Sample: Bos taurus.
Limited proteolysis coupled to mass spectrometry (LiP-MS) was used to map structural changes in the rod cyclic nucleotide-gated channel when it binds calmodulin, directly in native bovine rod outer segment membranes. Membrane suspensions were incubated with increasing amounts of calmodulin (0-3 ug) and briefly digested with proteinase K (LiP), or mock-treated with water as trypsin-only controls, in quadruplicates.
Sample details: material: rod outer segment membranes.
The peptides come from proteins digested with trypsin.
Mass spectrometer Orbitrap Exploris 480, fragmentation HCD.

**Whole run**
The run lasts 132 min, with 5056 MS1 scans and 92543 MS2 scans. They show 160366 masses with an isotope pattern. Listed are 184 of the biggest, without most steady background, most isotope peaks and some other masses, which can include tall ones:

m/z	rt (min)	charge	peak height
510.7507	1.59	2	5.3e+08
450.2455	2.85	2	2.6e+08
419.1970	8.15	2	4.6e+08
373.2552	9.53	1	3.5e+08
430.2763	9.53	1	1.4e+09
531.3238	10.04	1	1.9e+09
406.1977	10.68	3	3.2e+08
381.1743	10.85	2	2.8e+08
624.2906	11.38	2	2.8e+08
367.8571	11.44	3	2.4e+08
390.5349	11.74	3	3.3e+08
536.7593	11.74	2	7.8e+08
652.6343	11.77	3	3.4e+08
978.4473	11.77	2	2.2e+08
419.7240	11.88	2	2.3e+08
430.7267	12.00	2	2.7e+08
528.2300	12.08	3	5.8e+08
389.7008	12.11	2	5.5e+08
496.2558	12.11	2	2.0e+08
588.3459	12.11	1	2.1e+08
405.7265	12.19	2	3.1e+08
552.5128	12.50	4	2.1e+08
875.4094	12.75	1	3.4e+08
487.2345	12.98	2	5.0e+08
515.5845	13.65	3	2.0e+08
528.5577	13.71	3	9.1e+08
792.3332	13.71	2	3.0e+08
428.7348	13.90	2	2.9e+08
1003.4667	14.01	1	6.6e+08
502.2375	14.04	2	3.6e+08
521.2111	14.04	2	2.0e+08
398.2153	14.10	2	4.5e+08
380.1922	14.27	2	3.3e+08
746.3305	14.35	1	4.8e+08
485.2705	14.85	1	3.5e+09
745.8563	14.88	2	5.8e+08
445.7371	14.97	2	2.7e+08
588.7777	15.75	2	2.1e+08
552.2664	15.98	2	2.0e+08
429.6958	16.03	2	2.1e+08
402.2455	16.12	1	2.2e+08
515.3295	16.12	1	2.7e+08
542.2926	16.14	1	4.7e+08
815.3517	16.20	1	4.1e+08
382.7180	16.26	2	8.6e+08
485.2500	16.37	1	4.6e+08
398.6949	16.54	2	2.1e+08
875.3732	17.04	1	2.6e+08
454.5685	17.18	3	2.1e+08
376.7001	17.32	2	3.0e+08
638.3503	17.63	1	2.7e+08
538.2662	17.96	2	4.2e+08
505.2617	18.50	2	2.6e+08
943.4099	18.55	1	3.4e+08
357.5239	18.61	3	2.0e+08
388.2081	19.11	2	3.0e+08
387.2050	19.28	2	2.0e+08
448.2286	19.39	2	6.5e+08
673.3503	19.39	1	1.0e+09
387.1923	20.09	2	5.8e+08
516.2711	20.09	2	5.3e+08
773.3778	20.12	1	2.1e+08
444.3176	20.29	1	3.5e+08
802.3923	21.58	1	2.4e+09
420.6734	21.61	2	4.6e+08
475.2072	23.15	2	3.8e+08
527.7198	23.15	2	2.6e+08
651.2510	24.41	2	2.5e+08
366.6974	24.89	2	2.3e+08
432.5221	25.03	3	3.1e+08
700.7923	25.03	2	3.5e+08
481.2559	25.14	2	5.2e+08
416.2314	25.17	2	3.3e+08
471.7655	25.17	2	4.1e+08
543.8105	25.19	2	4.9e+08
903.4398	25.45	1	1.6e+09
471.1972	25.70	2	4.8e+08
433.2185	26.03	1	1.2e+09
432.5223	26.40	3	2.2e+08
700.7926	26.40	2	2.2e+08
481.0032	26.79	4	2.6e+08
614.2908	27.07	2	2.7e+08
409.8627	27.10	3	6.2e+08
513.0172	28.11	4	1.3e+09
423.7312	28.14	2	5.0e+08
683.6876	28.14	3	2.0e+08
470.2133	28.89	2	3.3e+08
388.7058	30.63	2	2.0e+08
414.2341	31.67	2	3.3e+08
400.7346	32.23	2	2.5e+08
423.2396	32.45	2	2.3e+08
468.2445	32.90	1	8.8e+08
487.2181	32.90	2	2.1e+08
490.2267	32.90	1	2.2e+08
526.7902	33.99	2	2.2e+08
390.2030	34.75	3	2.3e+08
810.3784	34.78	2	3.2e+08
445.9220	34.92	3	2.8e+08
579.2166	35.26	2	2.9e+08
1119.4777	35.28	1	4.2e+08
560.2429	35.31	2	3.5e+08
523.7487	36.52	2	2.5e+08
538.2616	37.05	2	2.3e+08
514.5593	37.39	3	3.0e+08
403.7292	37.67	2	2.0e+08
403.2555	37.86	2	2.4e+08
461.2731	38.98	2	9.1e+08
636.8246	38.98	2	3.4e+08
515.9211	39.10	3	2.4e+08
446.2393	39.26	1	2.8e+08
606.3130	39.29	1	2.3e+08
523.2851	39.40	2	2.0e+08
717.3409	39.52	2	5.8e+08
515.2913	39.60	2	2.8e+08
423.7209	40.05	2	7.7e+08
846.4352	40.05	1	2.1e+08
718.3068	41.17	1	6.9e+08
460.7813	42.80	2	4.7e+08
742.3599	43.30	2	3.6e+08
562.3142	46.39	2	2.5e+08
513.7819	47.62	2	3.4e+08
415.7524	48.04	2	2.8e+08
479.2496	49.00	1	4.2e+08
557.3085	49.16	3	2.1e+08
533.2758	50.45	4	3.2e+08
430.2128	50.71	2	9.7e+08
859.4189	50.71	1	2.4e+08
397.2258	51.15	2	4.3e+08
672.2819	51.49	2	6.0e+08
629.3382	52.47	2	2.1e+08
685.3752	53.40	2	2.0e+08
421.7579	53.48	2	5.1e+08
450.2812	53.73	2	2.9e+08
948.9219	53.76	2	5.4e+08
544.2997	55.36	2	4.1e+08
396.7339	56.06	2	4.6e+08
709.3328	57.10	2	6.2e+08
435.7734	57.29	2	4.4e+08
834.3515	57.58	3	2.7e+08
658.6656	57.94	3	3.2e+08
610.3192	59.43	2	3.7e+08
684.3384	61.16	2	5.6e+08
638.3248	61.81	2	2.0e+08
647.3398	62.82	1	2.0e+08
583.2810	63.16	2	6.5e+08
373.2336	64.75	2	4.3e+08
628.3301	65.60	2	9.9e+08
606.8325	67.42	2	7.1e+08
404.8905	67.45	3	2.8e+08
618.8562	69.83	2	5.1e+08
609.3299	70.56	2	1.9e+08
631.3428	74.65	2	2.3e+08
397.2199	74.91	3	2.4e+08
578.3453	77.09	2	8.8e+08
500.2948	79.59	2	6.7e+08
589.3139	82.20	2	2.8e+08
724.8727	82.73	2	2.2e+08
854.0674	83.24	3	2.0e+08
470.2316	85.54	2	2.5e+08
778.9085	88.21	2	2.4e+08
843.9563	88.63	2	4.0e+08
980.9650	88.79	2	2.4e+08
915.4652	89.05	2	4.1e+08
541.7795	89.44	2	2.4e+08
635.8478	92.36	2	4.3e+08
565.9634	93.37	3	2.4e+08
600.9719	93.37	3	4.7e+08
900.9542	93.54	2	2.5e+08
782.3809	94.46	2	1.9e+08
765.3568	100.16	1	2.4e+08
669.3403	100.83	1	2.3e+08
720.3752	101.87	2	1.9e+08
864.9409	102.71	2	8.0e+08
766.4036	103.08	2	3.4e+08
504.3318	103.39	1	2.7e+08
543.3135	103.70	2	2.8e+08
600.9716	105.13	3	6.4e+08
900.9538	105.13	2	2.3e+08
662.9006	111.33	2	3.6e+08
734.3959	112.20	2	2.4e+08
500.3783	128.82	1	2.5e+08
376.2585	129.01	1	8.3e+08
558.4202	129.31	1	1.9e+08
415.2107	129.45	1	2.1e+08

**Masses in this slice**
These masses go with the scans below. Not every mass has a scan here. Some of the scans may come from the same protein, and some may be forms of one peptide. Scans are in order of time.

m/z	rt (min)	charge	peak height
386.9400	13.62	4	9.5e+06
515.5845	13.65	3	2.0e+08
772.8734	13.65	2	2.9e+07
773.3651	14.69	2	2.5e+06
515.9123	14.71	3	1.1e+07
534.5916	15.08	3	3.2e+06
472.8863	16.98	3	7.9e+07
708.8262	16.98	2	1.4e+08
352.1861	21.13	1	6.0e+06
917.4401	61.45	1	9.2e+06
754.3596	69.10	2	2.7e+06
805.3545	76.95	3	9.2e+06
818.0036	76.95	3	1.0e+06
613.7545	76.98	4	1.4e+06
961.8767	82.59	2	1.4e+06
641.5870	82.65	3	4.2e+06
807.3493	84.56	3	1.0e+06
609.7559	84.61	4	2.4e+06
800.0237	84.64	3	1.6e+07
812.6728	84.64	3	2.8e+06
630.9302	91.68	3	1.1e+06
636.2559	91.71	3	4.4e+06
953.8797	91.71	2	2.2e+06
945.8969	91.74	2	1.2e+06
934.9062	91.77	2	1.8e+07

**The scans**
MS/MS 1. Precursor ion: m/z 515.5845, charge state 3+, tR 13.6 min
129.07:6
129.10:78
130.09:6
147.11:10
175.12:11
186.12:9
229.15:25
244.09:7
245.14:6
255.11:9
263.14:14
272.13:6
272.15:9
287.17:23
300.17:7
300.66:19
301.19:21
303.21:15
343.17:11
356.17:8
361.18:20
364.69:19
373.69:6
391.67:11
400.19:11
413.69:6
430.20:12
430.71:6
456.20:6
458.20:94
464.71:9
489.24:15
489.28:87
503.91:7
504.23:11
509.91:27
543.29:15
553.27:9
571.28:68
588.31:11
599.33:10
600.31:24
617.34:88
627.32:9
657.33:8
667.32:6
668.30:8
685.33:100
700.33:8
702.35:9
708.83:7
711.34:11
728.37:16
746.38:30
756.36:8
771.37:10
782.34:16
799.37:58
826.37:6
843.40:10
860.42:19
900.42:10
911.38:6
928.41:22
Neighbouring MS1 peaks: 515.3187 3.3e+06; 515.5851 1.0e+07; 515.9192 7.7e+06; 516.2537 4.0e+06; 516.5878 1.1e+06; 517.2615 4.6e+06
Ranked matches:
1. DRGELNNEQGERK (99%)
Peaks accounted for: 129.10 = y1-H2O, 130.09 = y1-NH3, 147.11 = y1, 244.09 = NE internal, 245.14 = y4 2+, 255.11 = b2-NH3, 272.13 = b2, 300.17 = y5-H2O 2+, 300.66 = y5-NH3 2+, 303.21 = y2, 343.17 = RGE internal, 364.69 = y6-H2O 2+, 373.69 = y6 2+, 391.67 = b7-NH3 2+, 400.19 = b7 2+, 430.20 = a4, 430.71 = y7 2+, 456.20 = b8-NH3 2+, 458.20 = b4, 464.71 = b8 2+, 489.28 = y4, 509.91 = p-NH3 3+, 543.29 = a5, 553.27 = b5-H2O, 571.28 = b5, 599.33 = y5-H2O, 600.31 = y5-NH3, 617.34 = y5, 657.33 = a6, 667.32 = b6-H2O, 668.30 = b6-NH3, 685.33 = b6, 728.37 = y6-H2O, 746.38 = y6, 771.37 = a7, 782.34 = b7-NH3, 799.37 = b7, 843.40 = y7-NH3, 860.42 = y7, 900.42 = a8, 911.38 = b8-NH3, 928.41 = b8

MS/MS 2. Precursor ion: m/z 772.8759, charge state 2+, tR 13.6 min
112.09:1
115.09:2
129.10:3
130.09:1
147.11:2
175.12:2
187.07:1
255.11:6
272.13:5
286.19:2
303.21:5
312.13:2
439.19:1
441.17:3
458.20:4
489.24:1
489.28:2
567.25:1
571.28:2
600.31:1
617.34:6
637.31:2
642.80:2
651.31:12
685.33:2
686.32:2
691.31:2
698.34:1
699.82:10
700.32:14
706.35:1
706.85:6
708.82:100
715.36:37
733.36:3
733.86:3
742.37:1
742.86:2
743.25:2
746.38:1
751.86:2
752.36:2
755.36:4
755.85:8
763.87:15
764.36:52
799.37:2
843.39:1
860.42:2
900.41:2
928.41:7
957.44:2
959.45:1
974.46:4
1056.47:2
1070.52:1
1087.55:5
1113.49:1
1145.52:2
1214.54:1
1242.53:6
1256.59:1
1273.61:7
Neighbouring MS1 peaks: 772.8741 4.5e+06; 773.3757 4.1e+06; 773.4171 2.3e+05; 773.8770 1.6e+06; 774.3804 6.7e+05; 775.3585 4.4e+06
Same neutral mass as scan 1, in a different charge state and at about the same time. The peaks in common include scan 1's b7, b8, y1, y2, y4, y5, y6 and y7.
Ranked matches:
1. DRGELNNEQGERK (99%)
Peaks accounted for: 112.09 = imm R-NH3, 129.10 = y1-H2O, 130.09 = y1-NH3, 147.11 = y1, 187.07 = GE internal, 255.11 = b2-NH3, 272.13 = b2, 286.19 = y2-NH3, 303.21 = y2, 312.13 = b3-NH3, 441.17 = b4-NH3, 458.20 = b4, 489.28 = y4, 571.28 = b5, 600.31 = y5-NH3, 617.34 = y5, 637.31 = y11 2+, 685.33 = b6, 691.31 = b12-NH3 2+, 699.82 = b12 2+, 700.32 = b12 2+ M+1, 706.35 = y12-H2O 2+, 706.85 = y12-NH3 2+, 715.36 = y12 2+, 746.38 = y6, 763.87 = p-H2O 2+, 764.36 = p-NH3 2+, 799.37 = b7, 843.39 = y7-NH3, 860.42 = y7, 900.41 = a8, 928.41 = b8, 957.44 = y8-NH3, 974.46 = y8, 1056.47 = b9, 1070.52 = y9-NH3, 1087.55 = y9, 1113.49 = b10, 1214.54 = a11, 1242.53 = b11, 1256.59 = y11-NH3, 1273.61 = y11

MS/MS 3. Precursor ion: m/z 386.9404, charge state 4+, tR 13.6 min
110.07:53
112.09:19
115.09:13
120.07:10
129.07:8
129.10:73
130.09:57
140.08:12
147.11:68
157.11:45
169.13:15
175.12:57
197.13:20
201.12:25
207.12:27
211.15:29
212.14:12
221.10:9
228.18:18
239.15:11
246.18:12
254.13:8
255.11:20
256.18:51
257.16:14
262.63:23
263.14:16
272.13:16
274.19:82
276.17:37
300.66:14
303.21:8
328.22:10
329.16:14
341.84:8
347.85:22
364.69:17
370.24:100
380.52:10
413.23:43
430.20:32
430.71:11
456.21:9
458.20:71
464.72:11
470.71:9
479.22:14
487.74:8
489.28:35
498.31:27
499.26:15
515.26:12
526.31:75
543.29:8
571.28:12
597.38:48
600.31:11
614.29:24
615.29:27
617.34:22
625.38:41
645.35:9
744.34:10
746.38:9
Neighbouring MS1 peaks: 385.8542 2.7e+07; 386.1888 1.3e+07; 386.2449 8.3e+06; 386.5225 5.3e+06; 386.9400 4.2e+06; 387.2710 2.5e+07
The same neutral mass as scan 1, in a different charge state and at about the same time. The peaks in common include scan 1's b4, b5, y1, y2, y4, y5, y6 and y7 2+.
Ranked matches:
1. DRGELNNEQGERK (99%)
Peaks accounted for: 112.09 = imm R-NH3, 129.10 = y1-H2O, 130.09 = y1-NH3, 147.11 = y1, 254.13 = b2-H2O, 255.11 = b2-NH3, 272.13 = b2, 300.66 = y5-NH3 2+, 303.21 = y2, 329.16 = b3, 364.69 = y6-H2O 2+, 430.20 = a4, 430.71 = y7 2+, 458.20 = b4, 479.22 = y8-NH3 2+, 487.74 = y8 2+, 489.28 = y4, 543.29 = a5, 571.28 = b5, 600.31 = y5-NH3, 617.34 = y5, 746.38 = y6

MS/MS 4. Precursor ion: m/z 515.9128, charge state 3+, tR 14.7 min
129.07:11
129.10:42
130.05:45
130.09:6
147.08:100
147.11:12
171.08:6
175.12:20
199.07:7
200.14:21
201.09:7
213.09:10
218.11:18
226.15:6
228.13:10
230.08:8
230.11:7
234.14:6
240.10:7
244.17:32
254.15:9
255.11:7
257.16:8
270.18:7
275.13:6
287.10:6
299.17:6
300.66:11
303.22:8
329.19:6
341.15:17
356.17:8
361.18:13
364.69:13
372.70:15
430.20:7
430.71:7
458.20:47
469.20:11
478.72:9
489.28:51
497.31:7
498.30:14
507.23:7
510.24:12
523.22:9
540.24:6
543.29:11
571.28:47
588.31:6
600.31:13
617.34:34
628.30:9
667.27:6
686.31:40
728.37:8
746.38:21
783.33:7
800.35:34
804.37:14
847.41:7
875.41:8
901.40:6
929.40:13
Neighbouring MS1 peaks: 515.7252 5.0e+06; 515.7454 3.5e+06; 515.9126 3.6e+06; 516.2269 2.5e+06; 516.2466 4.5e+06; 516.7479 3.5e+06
Against scan 2, the neutral mass is about 0.98 Da heavier. Recurring here: that scan's b4, b5, y1, y2, y4, y5 and y6. Shifted by that mass: scan 2's b6 to 686.31, b7 to 800.35, b8 to 929.40.
Ranked matches:
1. DRGELN[Deamidated]NEQGERK (98%)
Peaks accounted for: 129.10 = y1-H2O, 130.09 = y1-NH3, 147.11 = y1, 255.11 = b2-NH3, 300.66 = y5-NH3 2+, 303.22 = y2, 364.69 = y6-H2O 2+, 430.20 = a4, 430.71 = y7 2+, 458.20 = b4, 489.28 = y4, 510.24 = p-NH3 3+, 543.29 = a5, 571.28 = b5, 600.31 = y5-NH3, 617.34 = y5, 686.31 = b6, 728.37 = y6-H2O, 746.38 = y6, 783.33 = b7-NH3, 800.35 = b7, 901.40 = a8, 929.40 = b8

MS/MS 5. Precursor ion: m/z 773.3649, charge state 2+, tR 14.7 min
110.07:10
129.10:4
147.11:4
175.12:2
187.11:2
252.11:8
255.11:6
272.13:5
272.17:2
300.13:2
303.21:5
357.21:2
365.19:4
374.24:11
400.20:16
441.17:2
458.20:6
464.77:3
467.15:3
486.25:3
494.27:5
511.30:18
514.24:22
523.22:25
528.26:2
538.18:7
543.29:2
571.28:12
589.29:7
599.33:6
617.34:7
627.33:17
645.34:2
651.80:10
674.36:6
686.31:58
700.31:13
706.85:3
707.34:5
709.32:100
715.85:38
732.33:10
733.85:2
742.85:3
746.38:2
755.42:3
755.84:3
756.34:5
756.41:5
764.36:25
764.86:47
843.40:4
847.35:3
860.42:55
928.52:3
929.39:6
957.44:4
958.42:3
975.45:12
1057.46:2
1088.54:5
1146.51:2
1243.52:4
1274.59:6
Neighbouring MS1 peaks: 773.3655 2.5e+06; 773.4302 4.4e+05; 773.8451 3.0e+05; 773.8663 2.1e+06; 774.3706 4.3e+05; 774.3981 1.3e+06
Same neutral mass as scan 4, at another charge and at about the same time. The peaks in common include scan 4's b4, b5, b6, b8, y1, y2, y5 and y6.
Ranked matches:
1. DRGELN[Deamidated]NEQGERK (99%)
Peaks accounted for: 129.10 = y1-H2O, 147.11 = y1, 255.11 = b2-NH3, 272.13 = b2, 303.21 = y2, 441.17 = b4-NH3, 458.20 = b4, 543.29 = a5, 571.28 = b5, 599.33 = y5-H2O, 617.34 = y5, 686.31 = b6, 700.31 = b12 2+, 706.85 = y12-H2O 2+, 707.34 = y12-NH3 2+, 715.85 = y12 2+, 746.38 = y6, 764.36 = p-H2O 2+, 764.86 = p-NH3 2+, 843.40 = y7-NH3, 860.42 = y7, 929.39 = b8, 957.44 = y8-H2O, 958.42 = y8-NH3, 975.45 = y8, 1057.46 = b9, 1088.54 = y9, 1243.52 = b11, 1274.59 = y11

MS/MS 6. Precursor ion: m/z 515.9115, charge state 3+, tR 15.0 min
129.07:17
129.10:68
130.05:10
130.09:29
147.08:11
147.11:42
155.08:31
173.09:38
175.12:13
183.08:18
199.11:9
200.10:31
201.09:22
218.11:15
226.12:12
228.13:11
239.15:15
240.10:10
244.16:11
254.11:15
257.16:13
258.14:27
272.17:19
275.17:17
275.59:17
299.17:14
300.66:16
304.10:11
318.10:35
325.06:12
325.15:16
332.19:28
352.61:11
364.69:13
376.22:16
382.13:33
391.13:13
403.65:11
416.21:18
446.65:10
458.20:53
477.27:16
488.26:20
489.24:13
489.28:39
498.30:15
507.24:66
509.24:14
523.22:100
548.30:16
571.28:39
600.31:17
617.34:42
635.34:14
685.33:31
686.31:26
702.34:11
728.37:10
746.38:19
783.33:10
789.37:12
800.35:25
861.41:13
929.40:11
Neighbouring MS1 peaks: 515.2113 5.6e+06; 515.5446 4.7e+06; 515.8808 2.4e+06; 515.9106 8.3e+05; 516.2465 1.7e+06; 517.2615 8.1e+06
The same neutral mass as scan 5, at another charge and at about the same time. A modification may sit on another residue here, which would move the fragments between the two sites. Shared peaks include scan 5's b4, b5, b8, y1, y5 and y6.
Ranked matches:
1. DRGELNN[Deamidated]EQGERK (95%)
Peaks accounted for: 129.10 = y1-H2O, 130.09 = y1-NH3, 147.11 = y1, 300.66 = y5-NH3 2+, 364.69 = y6-H2O 2+, 458.20 = b4, 489.28 = y4, 571.28 = b5, 600.31 = y5-NH3, 617.34 = y5, 685.33 = b6, 728.37 = y6-H2O, 746.38 = y6, 783.33 = b7-NH3, 800.35 = b7, 861.41 = y7, 929.40 = b8

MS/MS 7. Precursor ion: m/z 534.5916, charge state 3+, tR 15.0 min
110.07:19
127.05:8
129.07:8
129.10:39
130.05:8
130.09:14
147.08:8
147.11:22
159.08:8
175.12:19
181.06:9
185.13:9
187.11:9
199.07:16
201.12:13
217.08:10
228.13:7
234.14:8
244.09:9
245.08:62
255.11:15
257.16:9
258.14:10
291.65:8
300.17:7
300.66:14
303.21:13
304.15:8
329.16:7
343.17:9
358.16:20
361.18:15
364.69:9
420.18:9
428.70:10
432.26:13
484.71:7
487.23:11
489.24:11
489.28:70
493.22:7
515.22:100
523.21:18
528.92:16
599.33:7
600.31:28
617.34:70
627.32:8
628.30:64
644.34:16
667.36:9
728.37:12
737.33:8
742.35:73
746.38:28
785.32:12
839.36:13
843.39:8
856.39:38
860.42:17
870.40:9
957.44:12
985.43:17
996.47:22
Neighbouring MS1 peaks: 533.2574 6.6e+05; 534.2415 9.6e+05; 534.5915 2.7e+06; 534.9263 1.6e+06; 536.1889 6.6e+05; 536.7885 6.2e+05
Compared with scan 2, this peptide measures about 57.02 Da heavier. Recurring here: that scan's y1, y2, y4, y5, y6 and y7. Shifted by that mass: that scan's b2 to 329.16, b4 to 515.22, b5 to 628.30, b6 to 742.35, b7 to 856.39.
Ranked matches:
1. [Carbamidomethyl]-DRGELNNEQGERK (65%)
2. DRGE[Carbamidomethyl]LNNEQGERK (10%)
The fragments leave the site open.
Peaks accounted for (first sequence): 129.10 = y1-H2O, 130.09 = y1-NH3, 147.11 = y1, 228.13 = LN internal, 244.09 = NE internal, 300.17 = y5-H2O 2+, 300.66 = y5-NH3 2+, 303.21 = y2, 329.16 = b2, 343.17 = RGE internal, 364.69 = y6-H2O 2+, 420.18 = b7-NH3 2+, 428.70 = b7 2+, 432.26 = y3, 484.71 = b8-NH3 2+, 487.23 = a4, 489.28 = y4, 493.22 = b8 2+, 515.22 = b4, 528.92 = p-NH3 3+, 599.33 = y5-H2O, 600.31 = y5-NH3, 617.34 = y5, 628.30 = b5, 728.37 = y6-H2O, 742.35 = b6, 746.38 = y6, 839.36 = b7-NH3, 843.39 = y7-NH3, 856.39 = b7, 860.42 = y7, 957.44 = y8-NH3, 985.43 = b8

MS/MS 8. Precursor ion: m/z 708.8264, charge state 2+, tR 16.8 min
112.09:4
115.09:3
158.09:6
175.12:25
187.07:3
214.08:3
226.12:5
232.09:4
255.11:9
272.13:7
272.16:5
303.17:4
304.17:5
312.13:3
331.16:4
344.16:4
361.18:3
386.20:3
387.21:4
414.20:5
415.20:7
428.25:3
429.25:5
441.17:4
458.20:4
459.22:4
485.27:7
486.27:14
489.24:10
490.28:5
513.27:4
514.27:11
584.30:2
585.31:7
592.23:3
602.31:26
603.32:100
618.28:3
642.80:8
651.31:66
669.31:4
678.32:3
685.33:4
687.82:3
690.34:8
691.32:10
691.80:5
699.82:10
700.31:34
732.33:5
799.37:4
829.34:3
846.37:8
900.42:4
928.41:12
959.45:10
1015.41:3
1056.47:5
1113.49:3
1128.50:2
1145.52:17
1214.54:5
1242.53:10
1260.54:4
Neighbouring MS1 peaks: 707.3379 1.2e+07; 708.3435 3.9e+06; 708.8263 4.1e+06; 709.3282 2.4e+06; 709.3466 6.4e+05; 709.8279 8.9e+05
Against scan 1, this peptide measures about 128.09 Da lighter. The peaks in common include that scan's b2, b4, b6, b7 and b8. Shifted by that mass: that scan's y2 to 175.12 (y1 here), y4 to 361.18 (y3 here), y5 to 489.24 (y4 here), y6 to 618.28 (y5 here), y7 to 732.33 (y6 here).
Ranked matches:
1. DRGELNNEQGER (99%)
Peaks accounted for: 112.09 = imm R-NH3, 158.09 = y1-NH3, 175.12 = y1, 187.07 = GE internal, 255.11 = b2-NH3, 272.13 = b2, 312.13 = b3-NH3, 344.16 = y3-NH3, 361.18 = y3, 414.20 = GELN internal, 441.17 = b4-NH3, 458.20 = b4, 489.24 = y4, 618.28 = y5, 642.80 = y11-NH3 2+, 651.31 = y11 2+, 685.33 = b6, 699.82 = p-H2O 2+, 700.31 = p-NH3 2+, 732.33 = y6, 799.37 = b7, 829.34 = y7-NH3, 846.37 = y7, 900.42 = a8, 928.41 = b8, 959.45 = y8, 1056.47 = b9, 1113.49 = b10, 1128.50 = y10-NH3, 1145.52 = y10, 1214.54 = a11, 1242.53 = b11

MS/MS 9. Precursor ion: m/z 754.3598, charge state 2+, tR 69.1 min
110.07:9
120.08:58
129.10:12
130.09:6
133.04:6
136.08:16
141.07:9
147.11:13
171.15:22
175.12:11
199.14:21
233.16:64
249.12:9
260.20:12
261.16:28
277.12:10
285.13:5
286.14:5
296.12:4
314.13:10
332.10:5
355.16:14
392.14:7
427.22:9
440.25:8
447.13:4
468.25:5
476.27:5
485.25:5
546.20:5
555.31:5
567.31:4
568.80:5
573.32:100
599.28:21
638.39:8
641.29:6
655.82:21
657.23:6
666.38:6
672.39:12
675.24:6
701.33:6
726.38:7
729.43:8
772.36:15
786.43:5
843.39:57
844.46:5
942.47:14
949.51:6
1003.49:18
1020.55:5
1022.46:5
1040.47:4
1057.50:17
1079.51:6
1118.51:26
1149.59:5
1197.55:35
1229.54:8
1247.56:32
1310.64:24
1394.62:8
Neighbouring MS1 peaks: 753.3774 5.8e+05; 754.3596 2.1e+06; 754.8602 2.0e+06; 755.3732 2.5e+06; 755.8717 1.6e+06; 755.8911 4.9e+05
Ranked matches:
1. IFEDC[Carbamidomethyl]GNVPSELK (99%)
Peaks accounted for: 120.08 = imm F, 129.10 = y1-H2O, 130.09 = y1-NH3, 133.04 = imm C(cam), 147.11 = y1, 233.16 = a2, 249.12 = FE-CO internal, 260.20 = y2, 261.16 = b2, 277.12 = FE internal, 296.12 = PSE-H2O internal, 314.13 = PSE internal, 332.10 = C[Carbamidomethyl]GN internal, 392.14 = FED internal, 427.22 = PSEL internal, 447.13 = DC[Carbamidomethyl]GN internal, 476.27 = y4, 555.31 = y5-H2O, 573.32 = y5, 672.39 = y6, 786.43 = y7, 1003.49 = y9, 1118.51 = y10, 1229.54 = y11-H2O, 1247.56 = y11, 1394.62 = y12

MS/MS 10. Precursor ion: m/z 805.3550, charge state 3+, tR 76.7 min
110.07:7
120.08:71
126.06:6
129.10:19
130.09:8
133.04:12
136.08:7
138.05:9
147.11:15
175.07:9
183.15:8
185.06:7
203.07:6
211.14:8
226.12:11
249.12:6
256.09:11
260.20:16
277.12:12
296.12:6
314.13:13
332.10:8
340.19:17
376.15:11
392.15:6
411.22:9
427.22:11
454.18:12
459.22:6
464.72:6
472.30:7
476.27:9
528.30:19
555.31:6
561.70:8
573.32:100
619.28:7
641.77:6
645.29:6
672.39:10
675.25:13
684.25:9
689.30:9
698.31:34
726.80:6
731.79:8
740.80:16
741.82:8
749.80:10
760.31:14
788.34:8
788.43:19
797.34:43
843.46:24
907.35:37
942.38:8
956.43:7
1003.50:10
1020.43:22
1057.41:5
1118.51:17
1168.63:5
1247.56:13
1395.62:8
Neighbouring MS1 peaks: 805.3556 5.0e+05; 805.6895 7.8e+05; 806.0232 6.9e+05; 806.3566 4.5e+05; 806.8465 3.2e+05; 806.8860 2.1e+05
Relative to scan 9, this peptide measures about 906.34 Da heavier. Shared peaks include scan 9's y1, y2, y4, y5, y6, y10 and y11.
Ranked matches:
1. DSAQKDDM[Oxidation]IFEDC[Carbamidomethyl]GNVPSELK (99%)
Peaks accounted for: 120.08 = imm F, 129.10 = y1-H2O, 130.09 = y1-NH3, 133.04 = imm C(cam), 147.11 = y1, 175.07 = a2, 185.06 = b2-H2O, 203.07 = b2, 249.12 = FE-CO internal, 256.09 = b3-H2O, 260.20 = y2, 277.12 = FE internal, 296.12 = PSE-H2O internal, 314.13 = PSE internal, 332.10 = C[Carbamidomethyl]GN internal, 392.15 = FED internal, 427.22 = PSEL internal, 454.18 = b8 2+, 476.27 = y4, 555.31 = y5-H2O, 573.32 = y5, 645.29 = b6, 672.39 = y6, 689.30 = y12-NH3 2+, 760.31 = b7, 843.46 = y8, 907.35 = b8, 956.43 = b9-CH4SO, 1020.43 = b9, 1118.51 = y10, 1247.56 = y11

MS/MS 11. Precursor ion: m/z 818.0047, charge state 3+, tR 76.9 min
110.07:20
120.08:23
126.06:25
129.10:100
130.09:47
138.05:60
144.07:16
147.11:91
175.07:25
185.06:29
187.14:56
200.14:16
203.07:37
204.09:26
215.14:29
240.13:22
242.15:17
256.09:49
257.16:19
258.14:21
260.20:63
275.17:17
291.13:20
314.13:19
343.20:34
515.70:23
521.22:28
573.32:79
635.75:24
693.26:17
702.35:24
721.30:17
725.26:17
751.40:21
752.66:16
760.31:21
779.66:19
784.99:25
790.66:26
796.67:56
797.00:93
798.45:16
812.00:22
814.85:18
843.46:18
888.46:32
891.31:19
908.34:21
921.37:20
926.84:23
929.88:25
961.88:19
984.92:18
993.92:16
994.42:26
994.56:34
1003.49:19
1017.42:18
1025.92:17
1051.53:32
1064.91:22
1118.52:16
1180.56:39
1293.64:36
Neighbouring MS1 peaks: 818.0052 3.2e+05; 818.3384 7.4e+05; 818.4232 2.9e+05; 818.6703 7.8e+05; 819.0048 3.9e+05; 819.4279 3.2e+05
Compared with scan 10, the neutral mass is about 37.95 Da heavier. The peaks in common include scan 10's b2, b7, y1, y2, y5, y8 and y10.
Ranked matches:
1. DSAQKDDM[Oxidation]IFEDC[Carbamidomethyl]GNVPSELK plus a calcium ion in place of two protons (+37.947 Da), site not determined (90%)
Peaks accounted for: 120.08 = imm F, 129.10 = y1-H2O, 130.09 = y1-NH3, 147.11 = y1, 175.07 = a2, 185.06 = b2-H2O, 203.07 = b2, 256.09 = b3-H2O, 260.20 = y2, 314.13 = PSE internal, 573.32 = y5, 725.26 = b12 2+, 760.31 = b7, 779.66 = y20 3+, 796.67 = p-CH4SO 3+, 797.00 = p-CH4SO 3+ M+1, 812.00 = p-H2O 3+, 843.46 = y8, 929.88 = y16-CH4SO 2+, 961.88 = y16 2+, 993.92 = y17-CH4SO 2+, 994.42 = y17-CH4SO 2+ M+1, 1003.49 = y9, 1017.42 = y17-NH3 2+, 1025.92 = y17 2+, 1118.52 = y10

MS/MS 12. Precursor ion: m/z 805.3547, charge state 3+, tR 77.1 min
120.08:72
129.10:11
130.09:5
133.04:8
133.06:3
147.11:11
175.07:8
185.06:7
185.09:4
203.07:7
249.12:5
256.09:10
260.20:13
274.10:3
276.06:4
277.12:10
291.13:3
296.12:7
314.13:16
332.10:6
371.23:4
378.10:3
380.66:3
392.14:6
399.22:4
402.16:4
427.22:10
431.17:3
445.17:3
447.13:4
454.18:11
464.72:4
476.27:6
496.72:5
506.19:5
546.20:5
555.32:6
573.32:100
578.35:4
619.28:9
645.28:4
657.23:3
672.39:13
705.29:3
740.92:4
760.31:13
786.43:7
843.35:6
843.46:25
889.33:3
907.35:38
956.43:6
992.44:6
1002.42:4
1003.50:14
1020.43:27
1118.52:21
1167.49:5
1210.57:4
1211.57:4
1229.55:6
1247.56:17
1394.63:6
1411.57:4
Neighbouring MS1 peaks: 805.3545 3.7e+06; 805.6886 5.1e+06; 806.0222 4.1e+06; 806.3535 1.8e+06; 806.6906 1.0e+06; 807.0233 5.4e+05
Same precursor as scan 10 and at about the same time. The peaks in common include scan 10's y1, y2, y4, y5, y6, y8, y10 and y11.
Ranked matches:
1. DSAQKDDM[Oxidation]IFEDC[Carbamidomethyl]GNVPSELK (99%)
Peaks accounted for: 120.08 = imm F, 129.10 = y1-H2O, 130.09 = y1-NH3, 133.04 = imm C(cam), 147.11 = y1, 175.07 = a2, 185.06 = b2-H2O, 185.09 = PS internal, 203.07 = b2, 249.12 = FE-CO internal, 256.09 = b3-H2O, 260.20 = y2, 274.10 = b3, 276.06 = DC[Carbamidomethyl] internal, 277.12 = FE internal, 296.12 = PSE-H2O internal, 314.13 = PSE internal, 332.10 = C[Carbamidomethyl]GN internal, 371.23 = y3-H2O, 378.10 = DDM[Oxidation] internal, 380.66 = b7 2+, 392.14 = FED internal, 402.16 = b4, 427.22 = PSEL internal, 431.17 = C[Carbamidomethyl]GNV internal, 445.17 = b8-H2O 2+, 447.13 = DC[Carbamidomethyl]GN internal, 454.18 = b8 2+, 476.27 = y4, 506.19 = KDDM[Oxidation] internal, 555.32 = y5-H2O, 573.32 = y5, 645.28 = b6, 672.39 = y6, 760.31 = b7, 786.43 = y7, 843.35 = b8-CH4SO, 843.46 = y8, 889.33 = b8-H2O, 907.35 = b8, 956.43 = b9-CH4SO, 992.44 = a9, 1002.42 = b9-H2O, 1003.50 = y9, 1020.43 = b9, 1118.52 = y10, 1167.49 = b10, 1229.55 = y11-H2O, 1247.56 = y11, 1394.63 = y12, 1411.57 = b12

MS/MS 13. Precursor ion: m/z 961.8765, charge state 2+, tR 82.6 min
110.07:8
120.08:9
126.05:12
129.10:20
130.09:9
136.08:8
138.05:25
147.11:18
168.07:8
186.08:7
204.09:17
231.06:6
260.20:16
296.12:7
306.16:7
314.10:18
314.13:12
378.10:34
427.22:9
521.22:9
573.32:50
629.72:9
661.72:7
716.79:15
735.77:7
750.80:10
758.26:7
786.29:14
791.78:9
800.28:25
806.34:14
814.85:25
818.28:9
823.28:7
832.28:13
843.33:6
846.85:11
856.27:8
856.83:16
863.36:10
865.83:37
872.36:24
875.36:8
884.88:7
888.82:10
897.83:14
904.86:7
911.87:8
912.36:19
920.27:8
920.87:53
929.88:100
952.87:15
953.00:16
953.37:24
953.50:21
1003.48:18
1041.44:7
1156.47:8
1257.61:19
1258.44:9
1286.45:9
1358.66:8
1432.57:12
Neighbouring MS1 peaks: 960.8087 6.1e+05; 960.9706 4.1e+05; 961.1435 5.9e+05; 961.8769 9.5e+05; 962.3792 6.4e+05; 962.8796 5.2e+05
Compared with scan 11, this peptide measures about 529.25 Da lighter. Recurring here: scan 11's y1, y2, y5 and y9. Shifted by that mass: scan 11's b7 to 231.06 (b2 here).
Ranked matches:
1. DDM[Oxidation]IFEDC[Carbamidomethyl]GNVPSELK + a calcium ion in place of two protons (+37.947 Da) (site open) (90%)
Peaks accounted for: 120.08 = imm F, 129.10 = y1-H2O, 130.09 = y1-NH3, 147.11 = y1, 231.06 = b2, 260.20 = y2, 296.12 = PSE-H2O internal, 314.10 = b3-CH4SO, 314.13 = PSE internal, 378.10 = b3, 427.22 = PSEL internal, 573.32 = y5, 716.79 = y12 2+, 814.85 = y14-CH4SO 2+, 846.85 = y14 2+, 856.27 = b7-CH4SO, 920.27 = b7, 929.88 = p-CH4SO 2+, 952.87 = p-H2O 2+, 953.37 = p-H2O 2+ M+1, 1003.48 = y9, 1156.47 = y10, 1432.57 = y12

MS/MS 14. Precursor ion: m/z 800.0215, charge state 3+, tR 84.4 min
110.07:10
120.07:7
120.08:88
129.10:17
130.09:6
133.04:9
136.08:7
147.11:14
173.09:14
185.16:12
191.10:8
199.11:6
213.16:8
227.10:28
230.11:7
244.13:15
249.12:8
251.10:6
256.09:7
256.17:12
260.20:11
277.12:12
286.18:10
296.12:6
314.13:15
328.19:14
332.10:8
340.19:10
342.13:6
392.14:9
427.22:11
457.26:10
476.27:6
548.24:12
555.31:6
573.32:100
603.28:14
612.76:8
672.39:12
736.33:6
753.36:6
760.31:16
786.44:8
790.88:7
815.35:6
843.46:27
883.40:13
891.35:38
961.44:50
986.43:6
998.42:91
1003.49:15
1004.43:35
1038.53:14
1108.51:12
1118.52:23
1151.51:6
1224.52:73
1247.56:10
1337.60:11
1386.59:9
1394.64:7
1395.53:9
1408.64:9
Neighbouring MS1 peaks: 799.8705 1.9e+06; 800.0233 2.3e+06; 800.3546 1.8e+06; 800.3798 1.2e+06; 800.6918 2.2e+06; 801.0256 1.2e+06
Relative to scan 12, this peptide measures about 16.00 Da lighter. Recurring here: scan 12's y5, y6, y7, y8, y9, y10, y11 and y12. Shifted by that mass: that scan's b8 to 891.35, b9 to 1004.43, b10 to 1151.51.
Ranked matches:
1. DSAQKDDMIFEDC[Carbamidomethyl]GNVPSELK (99%)
Peaks accounted for: 120.08 = imm F, 129.10 = y1-H2O, 130.09 = y1-NH3, 133.04 = imm C(cam), 147.11 = y1, 244.13 = KD internal, 249.12 = FE-CO internal, 256.09 = b3-H2O, 260.20 = y2, 277.12 = FE internal, 296.12 = PSE-H2O internal, 314.13 = PSE internal, 328.19 = y6-NH3 2+, 332.10 = C[Carbamidomethyl]GN internal, 392.14 = FED internal, 427.22 = PSEL internal, 476.27 = y4, 555.31 = y5-H2O, 573.32 = y5, 672.39 = y6, 760.31 = b7, 786.44 = y7, 843.46 = y8, 891.35 = b8, 986.43 = b9-H2O, 1003.49 = y9, 1004.43 = b9, 1118.52 = y10, 1151.51 = b10, 1247.56 = y11, 1394.64 = y12

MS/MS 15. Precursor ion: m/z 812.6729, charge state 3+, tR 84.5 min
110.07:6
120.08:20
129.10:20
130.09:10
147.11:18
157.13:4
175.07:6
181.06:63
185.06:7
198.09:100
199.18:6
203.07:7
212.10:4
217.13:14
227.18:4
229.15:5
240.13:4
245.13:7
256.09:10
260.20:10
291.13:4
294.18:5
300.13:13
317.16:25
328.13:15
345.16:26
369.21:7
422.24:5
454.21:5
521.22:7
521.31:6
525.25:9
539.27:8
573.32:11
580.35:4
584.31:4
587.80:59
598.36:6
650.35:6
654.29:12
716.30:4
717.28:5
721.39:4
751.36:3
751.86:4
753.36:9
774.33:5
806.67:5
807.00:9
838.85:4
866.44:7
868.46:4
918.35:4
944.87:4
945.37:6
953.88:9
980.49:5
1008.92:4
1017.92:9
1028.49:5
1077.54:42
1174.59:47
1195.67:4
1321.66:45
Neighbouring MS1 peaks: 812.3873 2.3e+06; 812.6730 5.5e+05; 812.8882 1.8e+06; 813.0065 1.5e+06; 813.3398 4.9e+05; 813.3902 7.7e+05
Ranked matches:
1. DSAQKDDMIFEDC[Carbamidomethyl]GNVPSELK plus a calcium ion in place of two protons (+37.947 Da), site not determined (40%)
Peaks accounted for: 120.08 = imm F, 129.10 = y1-H2O, 130.09 = y1-NH3, 147.11 = y1, 175.07 = a2, 185.06 = b2-H2O, 203.07 = b2, 256.09 = b3-H2O, 260.20 = y2, 573.32 = y5, 774.33 = y20 3+, 806.67 = p-H2O 3+, 807.00 = p-NH3 3+, 838.85 = y14 2+, 944.87 = y16-H2O 2+, 945.37 = y16-NH3 2+, 953.88 = y16 2+, 1008.92 = y17-H2O 2+, 1017.92 = y17 2+

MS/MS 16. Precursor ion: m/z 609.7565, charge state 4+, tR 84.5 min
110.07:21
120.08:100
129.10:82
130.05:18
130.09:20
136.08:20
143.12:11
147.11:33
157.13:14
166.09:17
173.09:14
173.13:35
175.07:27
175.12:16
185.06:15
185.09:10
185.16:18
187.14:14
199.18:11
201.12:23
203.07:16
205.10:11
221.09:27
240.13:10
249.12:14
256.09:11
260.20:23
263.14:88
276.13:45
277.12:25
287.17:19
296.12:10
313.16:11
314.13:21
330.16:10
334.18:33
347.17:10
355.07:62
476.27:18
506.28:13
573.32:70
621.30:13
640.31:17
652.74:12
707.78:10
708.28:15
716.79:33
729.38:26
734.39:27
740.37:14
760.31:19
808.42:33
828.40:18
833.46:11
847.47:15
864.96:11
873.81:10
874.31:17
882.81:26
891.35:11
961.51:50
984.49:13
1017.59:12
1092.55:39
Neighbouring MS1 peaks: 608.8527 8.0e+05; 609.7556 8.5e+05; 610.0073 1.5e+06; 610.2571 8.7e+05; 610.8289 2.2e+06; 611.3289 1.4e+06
Ranked matches:
1. DSAQKDDMIFEDC[Carbamidomethyl]GNVPSELK + a calcium ion in place of two protons (+37.947 Da) (site open) (40%)
Peaks accounted for: 120.08 = imm F, 129.10 = y1-H2O, 130.09 = y1-NH3, 147.11 = y1, 175.07 = a2, 185.06 = b2-H2O, 203.07 = b2, 256.09 = b3-H2O, 260.20 = y2, 287.17 = y5 2+, 296.12 = PSE-H2O internal, 314.13 = PSE internal, 330.16 = SEL internal, 476.27 = y4, 573.32 = y5, 707.78 = y12-H2O 2+, 708.28 = y12-NH3 2+, 716.79 = y12 2+, 760.31 = b7, 873.81 = b15-H2O 2+, 874.31 = b15-NH3 2+, 882.81 = b15 2+, 891.35 = b8

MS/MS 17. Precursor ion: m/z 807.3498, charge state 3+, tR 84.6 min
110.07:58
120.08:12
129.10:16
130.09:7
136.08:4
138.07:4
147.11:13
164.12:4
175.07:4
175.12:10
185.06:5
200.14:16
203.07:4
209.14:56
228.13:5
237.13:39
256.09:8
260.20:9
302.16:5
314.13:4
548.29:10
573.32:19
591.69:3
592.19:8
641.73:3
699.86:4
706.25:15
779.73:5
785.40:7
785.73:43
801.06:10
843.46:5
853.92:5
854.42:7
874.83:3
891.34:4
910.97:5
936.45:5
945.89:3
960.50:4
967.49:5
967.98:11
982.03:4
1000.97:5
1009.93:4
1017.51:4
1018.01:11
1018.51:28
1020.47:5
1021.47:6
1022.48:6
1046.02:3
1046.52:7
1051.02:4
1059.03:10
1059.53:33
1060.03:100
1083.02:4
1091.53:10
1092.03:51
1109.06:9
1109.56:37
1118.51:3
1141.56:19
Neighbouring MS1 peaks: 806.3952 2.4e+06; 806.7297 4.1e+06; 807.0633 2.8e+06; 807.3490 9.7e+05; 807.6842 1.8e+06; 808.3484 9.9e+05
Ranked matches:
1. DSAQKDDMIFEDC[Carbamidomethyl]GNVPSELK, carrying a sodium ion in place of a proton (+21.982 Da) at an undetermined site (40%)
Peaks accounted for: 120.08 = imm F, 129.10 = y1-H2O, 130.09 = y1-NH3, 147.11 = y1, 175.07 = a2, 185.06 = b2-H2O, 203.07 = b2, 256.09 = b3-H2O, 260.20 = y2, 314.13 = b6-H2O 2+, 573.32 = y5, 843.46 = y8, 874.83 = b15 2+, 891.34 = b8, 945.89 = y16 2+, 1009.93 = y17 2+, 1118.51 = y10

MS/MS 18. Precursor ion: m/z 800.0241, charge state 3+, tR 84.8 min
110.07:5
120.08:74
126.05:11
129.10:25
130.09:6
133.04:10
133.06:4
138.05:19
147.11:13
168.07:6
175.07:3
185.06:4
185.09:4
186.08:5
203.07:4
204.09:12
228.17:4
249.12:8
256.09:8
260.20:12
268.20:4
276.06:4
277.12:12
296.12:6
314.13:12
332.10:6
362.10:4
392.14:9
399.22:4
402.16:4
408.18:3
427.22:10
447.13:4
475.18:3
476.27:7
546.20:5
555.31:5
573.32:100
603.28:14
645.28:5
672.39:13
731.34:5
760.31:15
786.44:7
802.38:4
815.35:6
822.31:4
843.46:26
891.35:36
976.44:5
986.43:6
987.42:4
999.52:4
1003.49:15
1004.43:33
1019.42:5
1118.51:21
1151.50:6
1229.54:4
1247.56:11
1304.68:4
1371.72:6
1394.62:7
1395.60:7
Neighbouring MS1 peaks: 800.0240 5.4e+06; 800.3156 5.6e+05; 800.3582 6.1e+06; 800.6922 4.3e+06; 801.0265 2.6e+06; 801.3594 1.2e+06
The same precursor as scan 14 and at about the same time. Recurring here: scan 14's y5, y6, y7, y8, y9, y10, y11 and y12.
Ranked matches:
1. DSAQKDDMIFEDC[Carbamidomethyl]GNVPSELK (99%)
Peaks accounted for: 120.08 = imm F, 129.10 = y1-H2O, 130.09 = y1-NH3, 133.04 = imm C(cam), 147.11 = y1, 175.07 = a2, 185.06 = b2-H2O, 185.09 = PS internal, 203.07 = b2, 249.12 = FE-CO internal, 256.09 = b3-H2O, 260.20 = y2, 276.06 = DC[Carbamidomethyl] internal, 277.12 = FE internal, 296.12 = PSE-H2O internal, 314.13 = PSE internal, 332.10 = C[Carbamidomethyl]GN internal, 362.10 = DDM internal, 392.14 = FED internal, 402.16 = b4, 427.22 = PSEL internal, 447.13 = DC[Carbamidomethyl]GN internal, 475.18 = DDMI internal, 476.27 = y4, 555.31 = y5-H2O, 573.32 = y5, 645.28 = b6, 672.39 = y6, 760.31 = b7, 786.44 = y7, 843.46 = y8, 891.35 = b8, 976.44 = a9, 986.43 = b9-H2O, 987.42 = b9-NH3, 1003.49 = y9, 1004.43 = b9, 1118.51 = y10, 1151.50 = b10, 1229.54 = y11-H2O, 1247.56 = y11, 1394.62 = y12

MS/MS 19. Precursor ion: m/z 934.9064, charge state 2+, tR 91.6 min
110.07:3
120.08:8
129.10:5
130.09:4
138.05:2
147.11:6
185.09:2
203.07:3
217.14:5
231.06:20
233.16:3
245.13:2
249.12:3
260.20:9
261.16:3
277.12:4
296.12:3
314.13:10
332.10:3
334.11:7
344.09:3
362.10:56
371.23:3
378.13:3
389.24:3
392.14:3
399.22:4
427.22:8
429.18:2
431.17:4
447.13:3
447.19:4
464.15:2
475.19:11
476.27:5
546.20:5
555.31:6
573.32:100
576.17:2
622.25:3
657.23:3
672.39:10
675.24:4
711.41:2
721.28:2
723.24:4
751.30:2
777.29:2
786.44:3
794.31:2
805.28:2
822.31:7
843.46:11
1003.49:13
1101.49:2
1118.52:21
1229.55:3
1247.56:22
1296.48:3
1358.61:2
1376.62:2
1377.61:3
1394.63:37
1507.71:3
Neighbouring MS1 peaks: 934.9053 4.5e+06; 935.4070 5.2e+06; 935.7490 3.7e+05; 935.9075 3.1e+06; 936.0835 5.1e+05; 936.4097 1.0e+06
Compared with scan 9, this peptide measures about 361.09 Da heavier. Shared peaks include that scan's y4, y5, y6, y7, y9, y10, y11 and y12. Moved by the same mass: that scan's b2 to 622.25 (b5 here).
Ranked matches:
1. DDMIFEDC[Carbamidomethyl]GNVPSELK (99%)
Peaks accounted for: 120.08 = imm F, 129.10 = y1-H2O, 130.09 = y1-NH3, 147.11 = y1, 185.09 = PS internal, 203.07 = a2, 217.14 = MI-CO internal, 231.06 = b2, 233.16 = IF-CO internal, 245.13 = MI internal, 249.12 = FE-CO internal, 260.20 = y2, 261.16 = IF internal, 277.12 = FE internal, 296.12 = PSE-H2O internal, 314.13 = PSE internal, 332.10 = C[Carbamidomethyl]GN internal, 334.11 = a3, 344.09 = b3-H2O, 362.10 = b3, 371.23 = y3-H2O, 389.24 = y3, 392.14 = FED internal, 427.22 = PSEL internal, 431.17 = C[Carbamidomethyl]GNV internal, 447.13 = DC[Carbamidomethyl]GN internal, 447.19 = a4, 475.19 = b4, 476.27 = y4, 555.31 = y5-H2O, 573.32 = y5, 622.25 = b5, 672.39 = y6, 751.30 = b6, 786.44 = y7, 843.46 = y8, 1003.49 = y9, 1101.49 = y10-NH3, 1118.52 = y10, 1229.55 = y11-H2O, 1247.56 = y11, 1296.48 = b11, 1376.62 = y12-H2O, 1377.61 = y12-NH3, 1394.63 = y12, 1507.71 = y13

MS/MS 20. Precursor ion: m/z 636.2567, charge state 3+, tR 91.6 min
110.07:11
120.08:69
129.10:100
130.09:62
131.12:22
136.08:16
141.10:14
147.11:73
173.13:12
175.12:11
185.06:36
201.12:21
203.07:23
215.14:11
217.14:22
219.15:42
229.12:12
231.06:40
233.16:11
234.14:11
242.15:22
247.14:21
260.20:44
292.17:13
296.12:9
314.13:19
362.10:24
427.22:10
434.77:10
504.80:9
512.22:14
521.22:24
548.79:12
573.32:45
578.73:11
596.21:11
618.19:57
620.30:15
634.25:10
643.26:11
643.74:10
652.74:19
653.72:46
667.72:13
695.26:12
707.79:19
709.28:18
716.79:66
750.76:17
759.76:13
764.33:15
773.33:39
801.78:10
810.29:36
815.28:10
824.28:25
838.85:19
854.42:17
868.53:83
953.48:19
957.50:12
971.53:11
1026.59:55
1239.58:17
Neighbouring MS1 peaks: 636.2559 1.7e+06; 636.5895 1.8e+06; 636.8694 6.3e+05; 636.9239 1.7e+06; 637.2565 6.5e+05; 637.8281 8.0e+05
Against scan 13, this peptide measures about 15.99 Da lighter. The peaks in common include that scan's b2, y1, y2, y5 and y12 2+. Shifted by that mass, divided by the ion's charge: scan 13's b3 to 362.10, y14 2+ to 838.85.
Ranked matches:
1. DDMIFEDC[Carbamidomethyl]GNVPSELK and a calcium ion in place of two protons (+37.947 Da), position not fixed by the fragments (90%)
Peaks accounted for: 120.08 = imm F, 129.10 = y1-H2O, 130.09 = y1-NH3, 147.11 = y1, 203.07 = a2, 231.06 = b2, 260.20 = y2, 296.12 = PSE-H2O internal, 314.13 = PSE internal, 362.10 = b3, 427.22 = PSEL internal, 573.32 = y5, 578.73 = y10 2+, 634.25 = y11-H2O 2+, 643.26 = y11 2+, 707.79 = y12-H2O 2+, 716.79 = y12 2+, 764.33 = y13-H2O 2+, 773.33 = y13 2+, 838.85 = y14 2+

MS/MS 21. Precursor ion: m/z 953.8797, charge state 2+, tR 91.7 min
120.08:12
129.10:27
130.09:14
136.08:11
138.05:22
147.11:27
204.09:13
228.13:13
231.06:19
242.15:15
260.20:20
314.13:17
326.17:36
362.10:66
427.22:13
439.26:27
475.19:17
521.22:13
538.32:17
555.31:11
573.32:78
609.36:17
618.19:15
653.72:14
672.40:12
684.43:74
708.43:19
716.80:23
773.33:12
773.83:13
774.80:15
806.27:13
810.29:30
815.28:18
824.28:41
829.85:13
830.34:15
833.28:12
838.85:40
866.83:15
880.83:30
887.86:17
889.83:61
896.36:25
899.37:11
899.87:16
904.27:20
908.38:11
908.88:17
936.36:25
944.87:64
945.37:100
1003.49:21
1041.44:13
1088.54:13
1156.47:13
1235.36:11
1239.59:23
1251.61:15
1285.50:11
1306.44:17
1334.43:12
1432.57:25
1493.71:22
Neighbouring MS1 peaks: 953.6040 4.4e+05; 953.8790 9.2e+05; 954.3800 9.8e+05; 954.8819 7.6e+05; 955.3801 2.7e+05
The same neutral mass as scan 20, in a different charge state and at about the same time. A modification may sit on another residue here, which would move the fragments between the two sites. Shared peaks include that scan's b2, b3, y1, y2, y5, y12 2+, y13 2+ and y14 2+.
Ranked matches:
1. DDMIFEDC[Carbamidomethyl]GNVPSELK plus a calcium ion in place of two protons (+37.947 Da), site not determined (90%)
Peaks accounted for: 120.08 = imm F, 129.10 = y1-H2O, 130.09 = y1-NH3, 147.11 = y1, 231.06 = b2, 260.20 = y2, 314.13 = PSE internal, 362.10 = b3, 427.22 = PSEL internal, 475.19 = b4, 555.31 = y5-H2O, 573.32 = y5, 672.40 = y6, 716.80 = y12 2+, 773.33 = y13 2+, 773.83 = y13 2+ M+1, 829.85 = y14-H2O 2+, 830.34 = y14-NH3 2+, 838.85 = y14 2+, 887.86 = y15-NH3 2+, 896.36 = y15 2+, 904.27 = b7, 944.87 = p-H2O 2+, 945.37 = p-NH3 2+, 1003.49 = y9, 1235.36 = b10, 1285.50 = y11, 1306.44 = a11, 1334.43 = b11, 1432.57 = y12

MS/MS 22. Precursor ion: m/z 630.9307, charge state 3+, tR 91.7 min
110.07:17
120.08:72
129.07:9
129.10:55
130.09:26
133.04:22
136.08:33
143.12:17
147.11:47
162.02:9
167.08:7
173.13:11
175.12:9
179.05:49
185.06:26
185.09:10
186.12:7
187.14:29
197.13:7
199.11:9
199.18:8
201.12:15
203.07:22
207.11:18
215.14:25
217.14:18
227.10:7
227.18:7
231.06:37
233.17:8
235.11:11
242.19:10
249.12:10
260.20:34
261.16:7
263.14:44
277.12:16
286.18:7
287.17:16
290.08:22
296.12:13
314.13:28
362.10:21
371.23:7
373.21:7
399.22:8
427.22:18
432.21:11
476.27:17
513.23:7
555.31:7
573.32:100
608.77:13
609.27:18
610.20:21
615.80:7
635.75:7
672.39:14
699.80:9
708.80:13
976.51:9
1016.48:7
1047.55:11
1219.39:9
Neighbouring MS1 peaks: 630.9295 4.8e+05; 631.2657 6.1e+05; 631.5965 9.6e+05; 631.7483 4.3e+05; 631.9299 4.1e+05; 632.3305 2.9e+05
Relative to scan 19, the neutral mass is about 21.97 Da heavier. The peaks in common include scan 19's b2, b3, y1, y2, y4, y5 and y6.
Ranked matches:
1. DDMIFEDC[Carbamidomethyl]GNVPSELK + a sodium ion in place of a proton (+21.982 Da) (site open) (90%)
Peaks accounted for: 120.08 = imm F, 129.10 = y1-H2O, 130.09 = y1-NH3, 133.04 = imm C(cam), 147.11 = y1, 203.07 = a2, 231.06 = b2, 242.19 = y2-H2O, 260.20 = y2, 287.17 = y5 2+, 296.12 = PSE-H2O internal, 314.13 = PSE internal, 362.10 = b3, 371.23 = y3-H2O, 427.22 = PSEL internal, 476.27 = y4, 555.31 = y5-H2O, 573.32 = y5, 672.39 = y6, 699.80 = y12-H2O 2+, 708.80 = y12 2+

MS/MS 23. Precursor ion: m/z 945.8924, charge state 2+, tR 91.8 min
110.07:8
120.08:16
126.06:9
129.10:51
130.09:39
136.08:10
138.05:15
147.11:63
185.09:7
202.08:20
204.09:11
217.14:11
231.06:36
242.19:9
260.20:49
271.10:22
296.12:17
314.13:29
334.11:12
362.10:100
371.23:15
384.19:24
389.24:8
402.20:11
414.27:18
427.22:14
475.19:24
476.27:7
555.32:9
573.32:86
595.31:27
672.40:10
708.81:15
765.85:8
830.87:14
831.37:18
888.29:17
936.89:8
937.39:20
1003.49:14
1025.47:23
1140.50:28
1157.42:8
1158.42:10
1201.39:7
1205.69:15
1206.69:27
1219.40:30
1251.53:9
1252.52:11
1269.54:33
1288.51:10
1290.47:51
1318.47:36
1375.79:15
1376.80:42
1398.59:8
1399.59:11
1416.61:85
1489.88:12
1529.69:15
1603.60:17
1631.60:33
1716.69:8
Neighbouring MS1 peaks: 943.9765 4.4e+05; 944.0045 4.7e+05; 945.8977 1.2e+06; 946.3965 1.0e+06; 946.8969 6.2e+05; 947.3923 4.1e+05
The same neutral mass as scan 22, in a different charge state and at about the same time. A modification may sit on another residue here, which would move the fragments between the two sites. The peaks in common include scan 22's b2, b3, y1, y2, y4, y5, y6 and y12 2+.
Ranked matches:
1. DDMIFEDC[Carbamidomethyl]GNVPSELK and a sodium ion in place of a proton (+21.982 Da), position not fixed by the fragments (90%)
Peaks accounted for: 120.08 = imm F, 129.10 = y1-H2O, 130.09 = y1-NH3, 147.11 = y1, 185.09 = PS internal, 231.06 = b2, 242.19 = y2-H2O, 260.20 = y2, 296.12 = PSE-H2O internal, 314.13 = PSE internal, 334.11 = a3, 362.10 = b3, 371.23 = y3-H2O, 389.24 = y3, 427.22 = PSEL internal, 475.19 = b4, 476.27 = y4, 555.32 = y5-H2O, 573.32 = y5, 672.40 = y6, 708.81 = y12 2+, 830.87 = y14 2+, 831.37 = y14 2+ M+1, 936.89 = p-H2O 2+, 937.39 = p-NH3 2+, 1003.49 = y9, 1201.39 = b10-H2O, 1219.40 = b10, 1251.53 = y11-H2O, 1252.52 = y11-NH3, 1269.54 = y11, 1290.47 = a11, 1318.47 = b11, 1398.59 = y12-H2O, 1399.59 = y12-NH3, 1416.61 = y12, 1529.69 = y13, 1603.60 = a14, 1631.60 = b14

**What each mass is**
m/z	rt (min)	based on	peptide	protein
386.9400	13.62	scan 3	DRGELNNEQGERK	ATP1B1
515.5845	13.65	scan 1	DRGELNNEQGERK	ATP1B1
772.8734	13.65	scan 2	DRGELNNEQGERK	ATP1B1
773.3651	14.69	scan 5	DRGELN[Deamidated]NEQGERK	ATP1B1
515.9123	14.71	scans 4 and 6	DRGELN[Deamidated]NEQGERK	ATP1B1
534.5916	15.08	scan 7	[Carbamidomethyl]-DRGELNNEQGERK (uncertain)	ATP1B1, if the peptide is right
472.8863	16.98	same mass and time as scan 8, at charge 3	DRGELNNEQGER	ATP1B1
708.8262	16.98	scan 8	DRGELNNEQGER	ATP1B1
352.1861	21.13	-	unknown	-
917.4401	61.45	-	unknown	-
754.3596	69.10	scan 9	IFEDC[Carbamidomethyl]GNVPSELK	ATP1B1
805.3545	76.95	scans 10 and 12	DSAQKDDM[Oxidation]IFEDC[Carbamidomethyl]GNVPSELK	ATP1B1
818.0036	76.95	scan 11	DSAQKDDM[Oxidation]IFEDC[Carbamidomethyl]GNVPSELK + a calcium ion in place of two protons (+37.947 Da) (site open)	ATP1B1
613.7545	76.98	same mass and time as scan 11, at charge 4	DSAQKDDM[Oxidation]IFEDC[Carbamidomethyl]GNVPSELK, carrying a calcium ion in place of two protons (+37.947 Da) at an undetermined site	ATP1B1
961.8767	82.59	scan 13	DDM[Oxidation]IFEDC[Carbamidomethyl]GNVPSELK, carrying a calcium ion in place of two protons (+37.947 Da) at an undetermined site	ATP1B1
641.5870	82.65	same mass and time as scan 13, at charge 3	DDM[Oxidation]IFEDC[Carbamidomethyl]GNVPSELK and a calcium ion in place of two protons (+37.947 Da), position not fixed by the fragments	ATP1B1
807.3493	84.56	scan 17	DSAQKDDMIFEDC[Carbamidomethyl]GNVPSELK with a sodium ion in place of a proton (+21.982 Da); the site is not settled (only a guess)	ATP1B1, if the peptide is right
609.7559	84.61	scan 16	DSAQKDDMIFEDC[Carbamidomethyl]GNVPSELK, carrying a calcium ion in place of two protons (+37.947 Da) at an undetermined site (only a guess)	ATP1B1, if the peptide is right
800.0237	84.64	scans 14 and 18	DSAQKDDMIFEDC[Carbamidomethyl]GNVPSELK	ATP1B1
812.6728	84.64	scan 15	DSAQKDDMIFEDC[Carbamidomethyl]GNVPSELK + a calcium ion in place of two protons (+37.947 Da) (site open) (only a guess)	ATP1B1, if the peptide is right
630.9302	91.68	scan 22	DDMIFEDC[Carbamidomethyl]GNVPSELK with a sodium ion in place of a proton (+21.982 Da); the site is not settled	ATP1B1
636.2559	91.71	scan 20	DDMIFEDC[Carbamidomethyl]GNVPSELK + a calcium ion in place of two protons (+37.947 Da) (site open)	ATP1B1
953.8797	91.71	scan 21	DDMIFEDC[Carbamidomethyl]GNVPSELK + a calcium ion in place of two protons (+37.947 Da) (site open)	ATP1B1
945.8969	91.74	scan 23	DDMIFEDC[Carbamidomethyl]GNVPSELK + a sodium ion in place of a proton (+21.982 Da) (site open)	ATP1B1
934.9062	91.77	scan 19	DDMIFEDC[Carbamidomethyl]GNVPSELK	ATP1B1

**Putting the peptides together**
- Scans 1, 2, 3, 4, 5, 6, 8, 9, 10, 11, 12, 13, 14, 18, 19, 20, 21, 22 and 23: 5 peptides of Sodium/potassium-transporting ATPase subunit beta (ATP1B1, G3MWR4). These scans cover residues 114-147 of its 303 residues. Scans 7, 15, 16 and 17 may belong here too.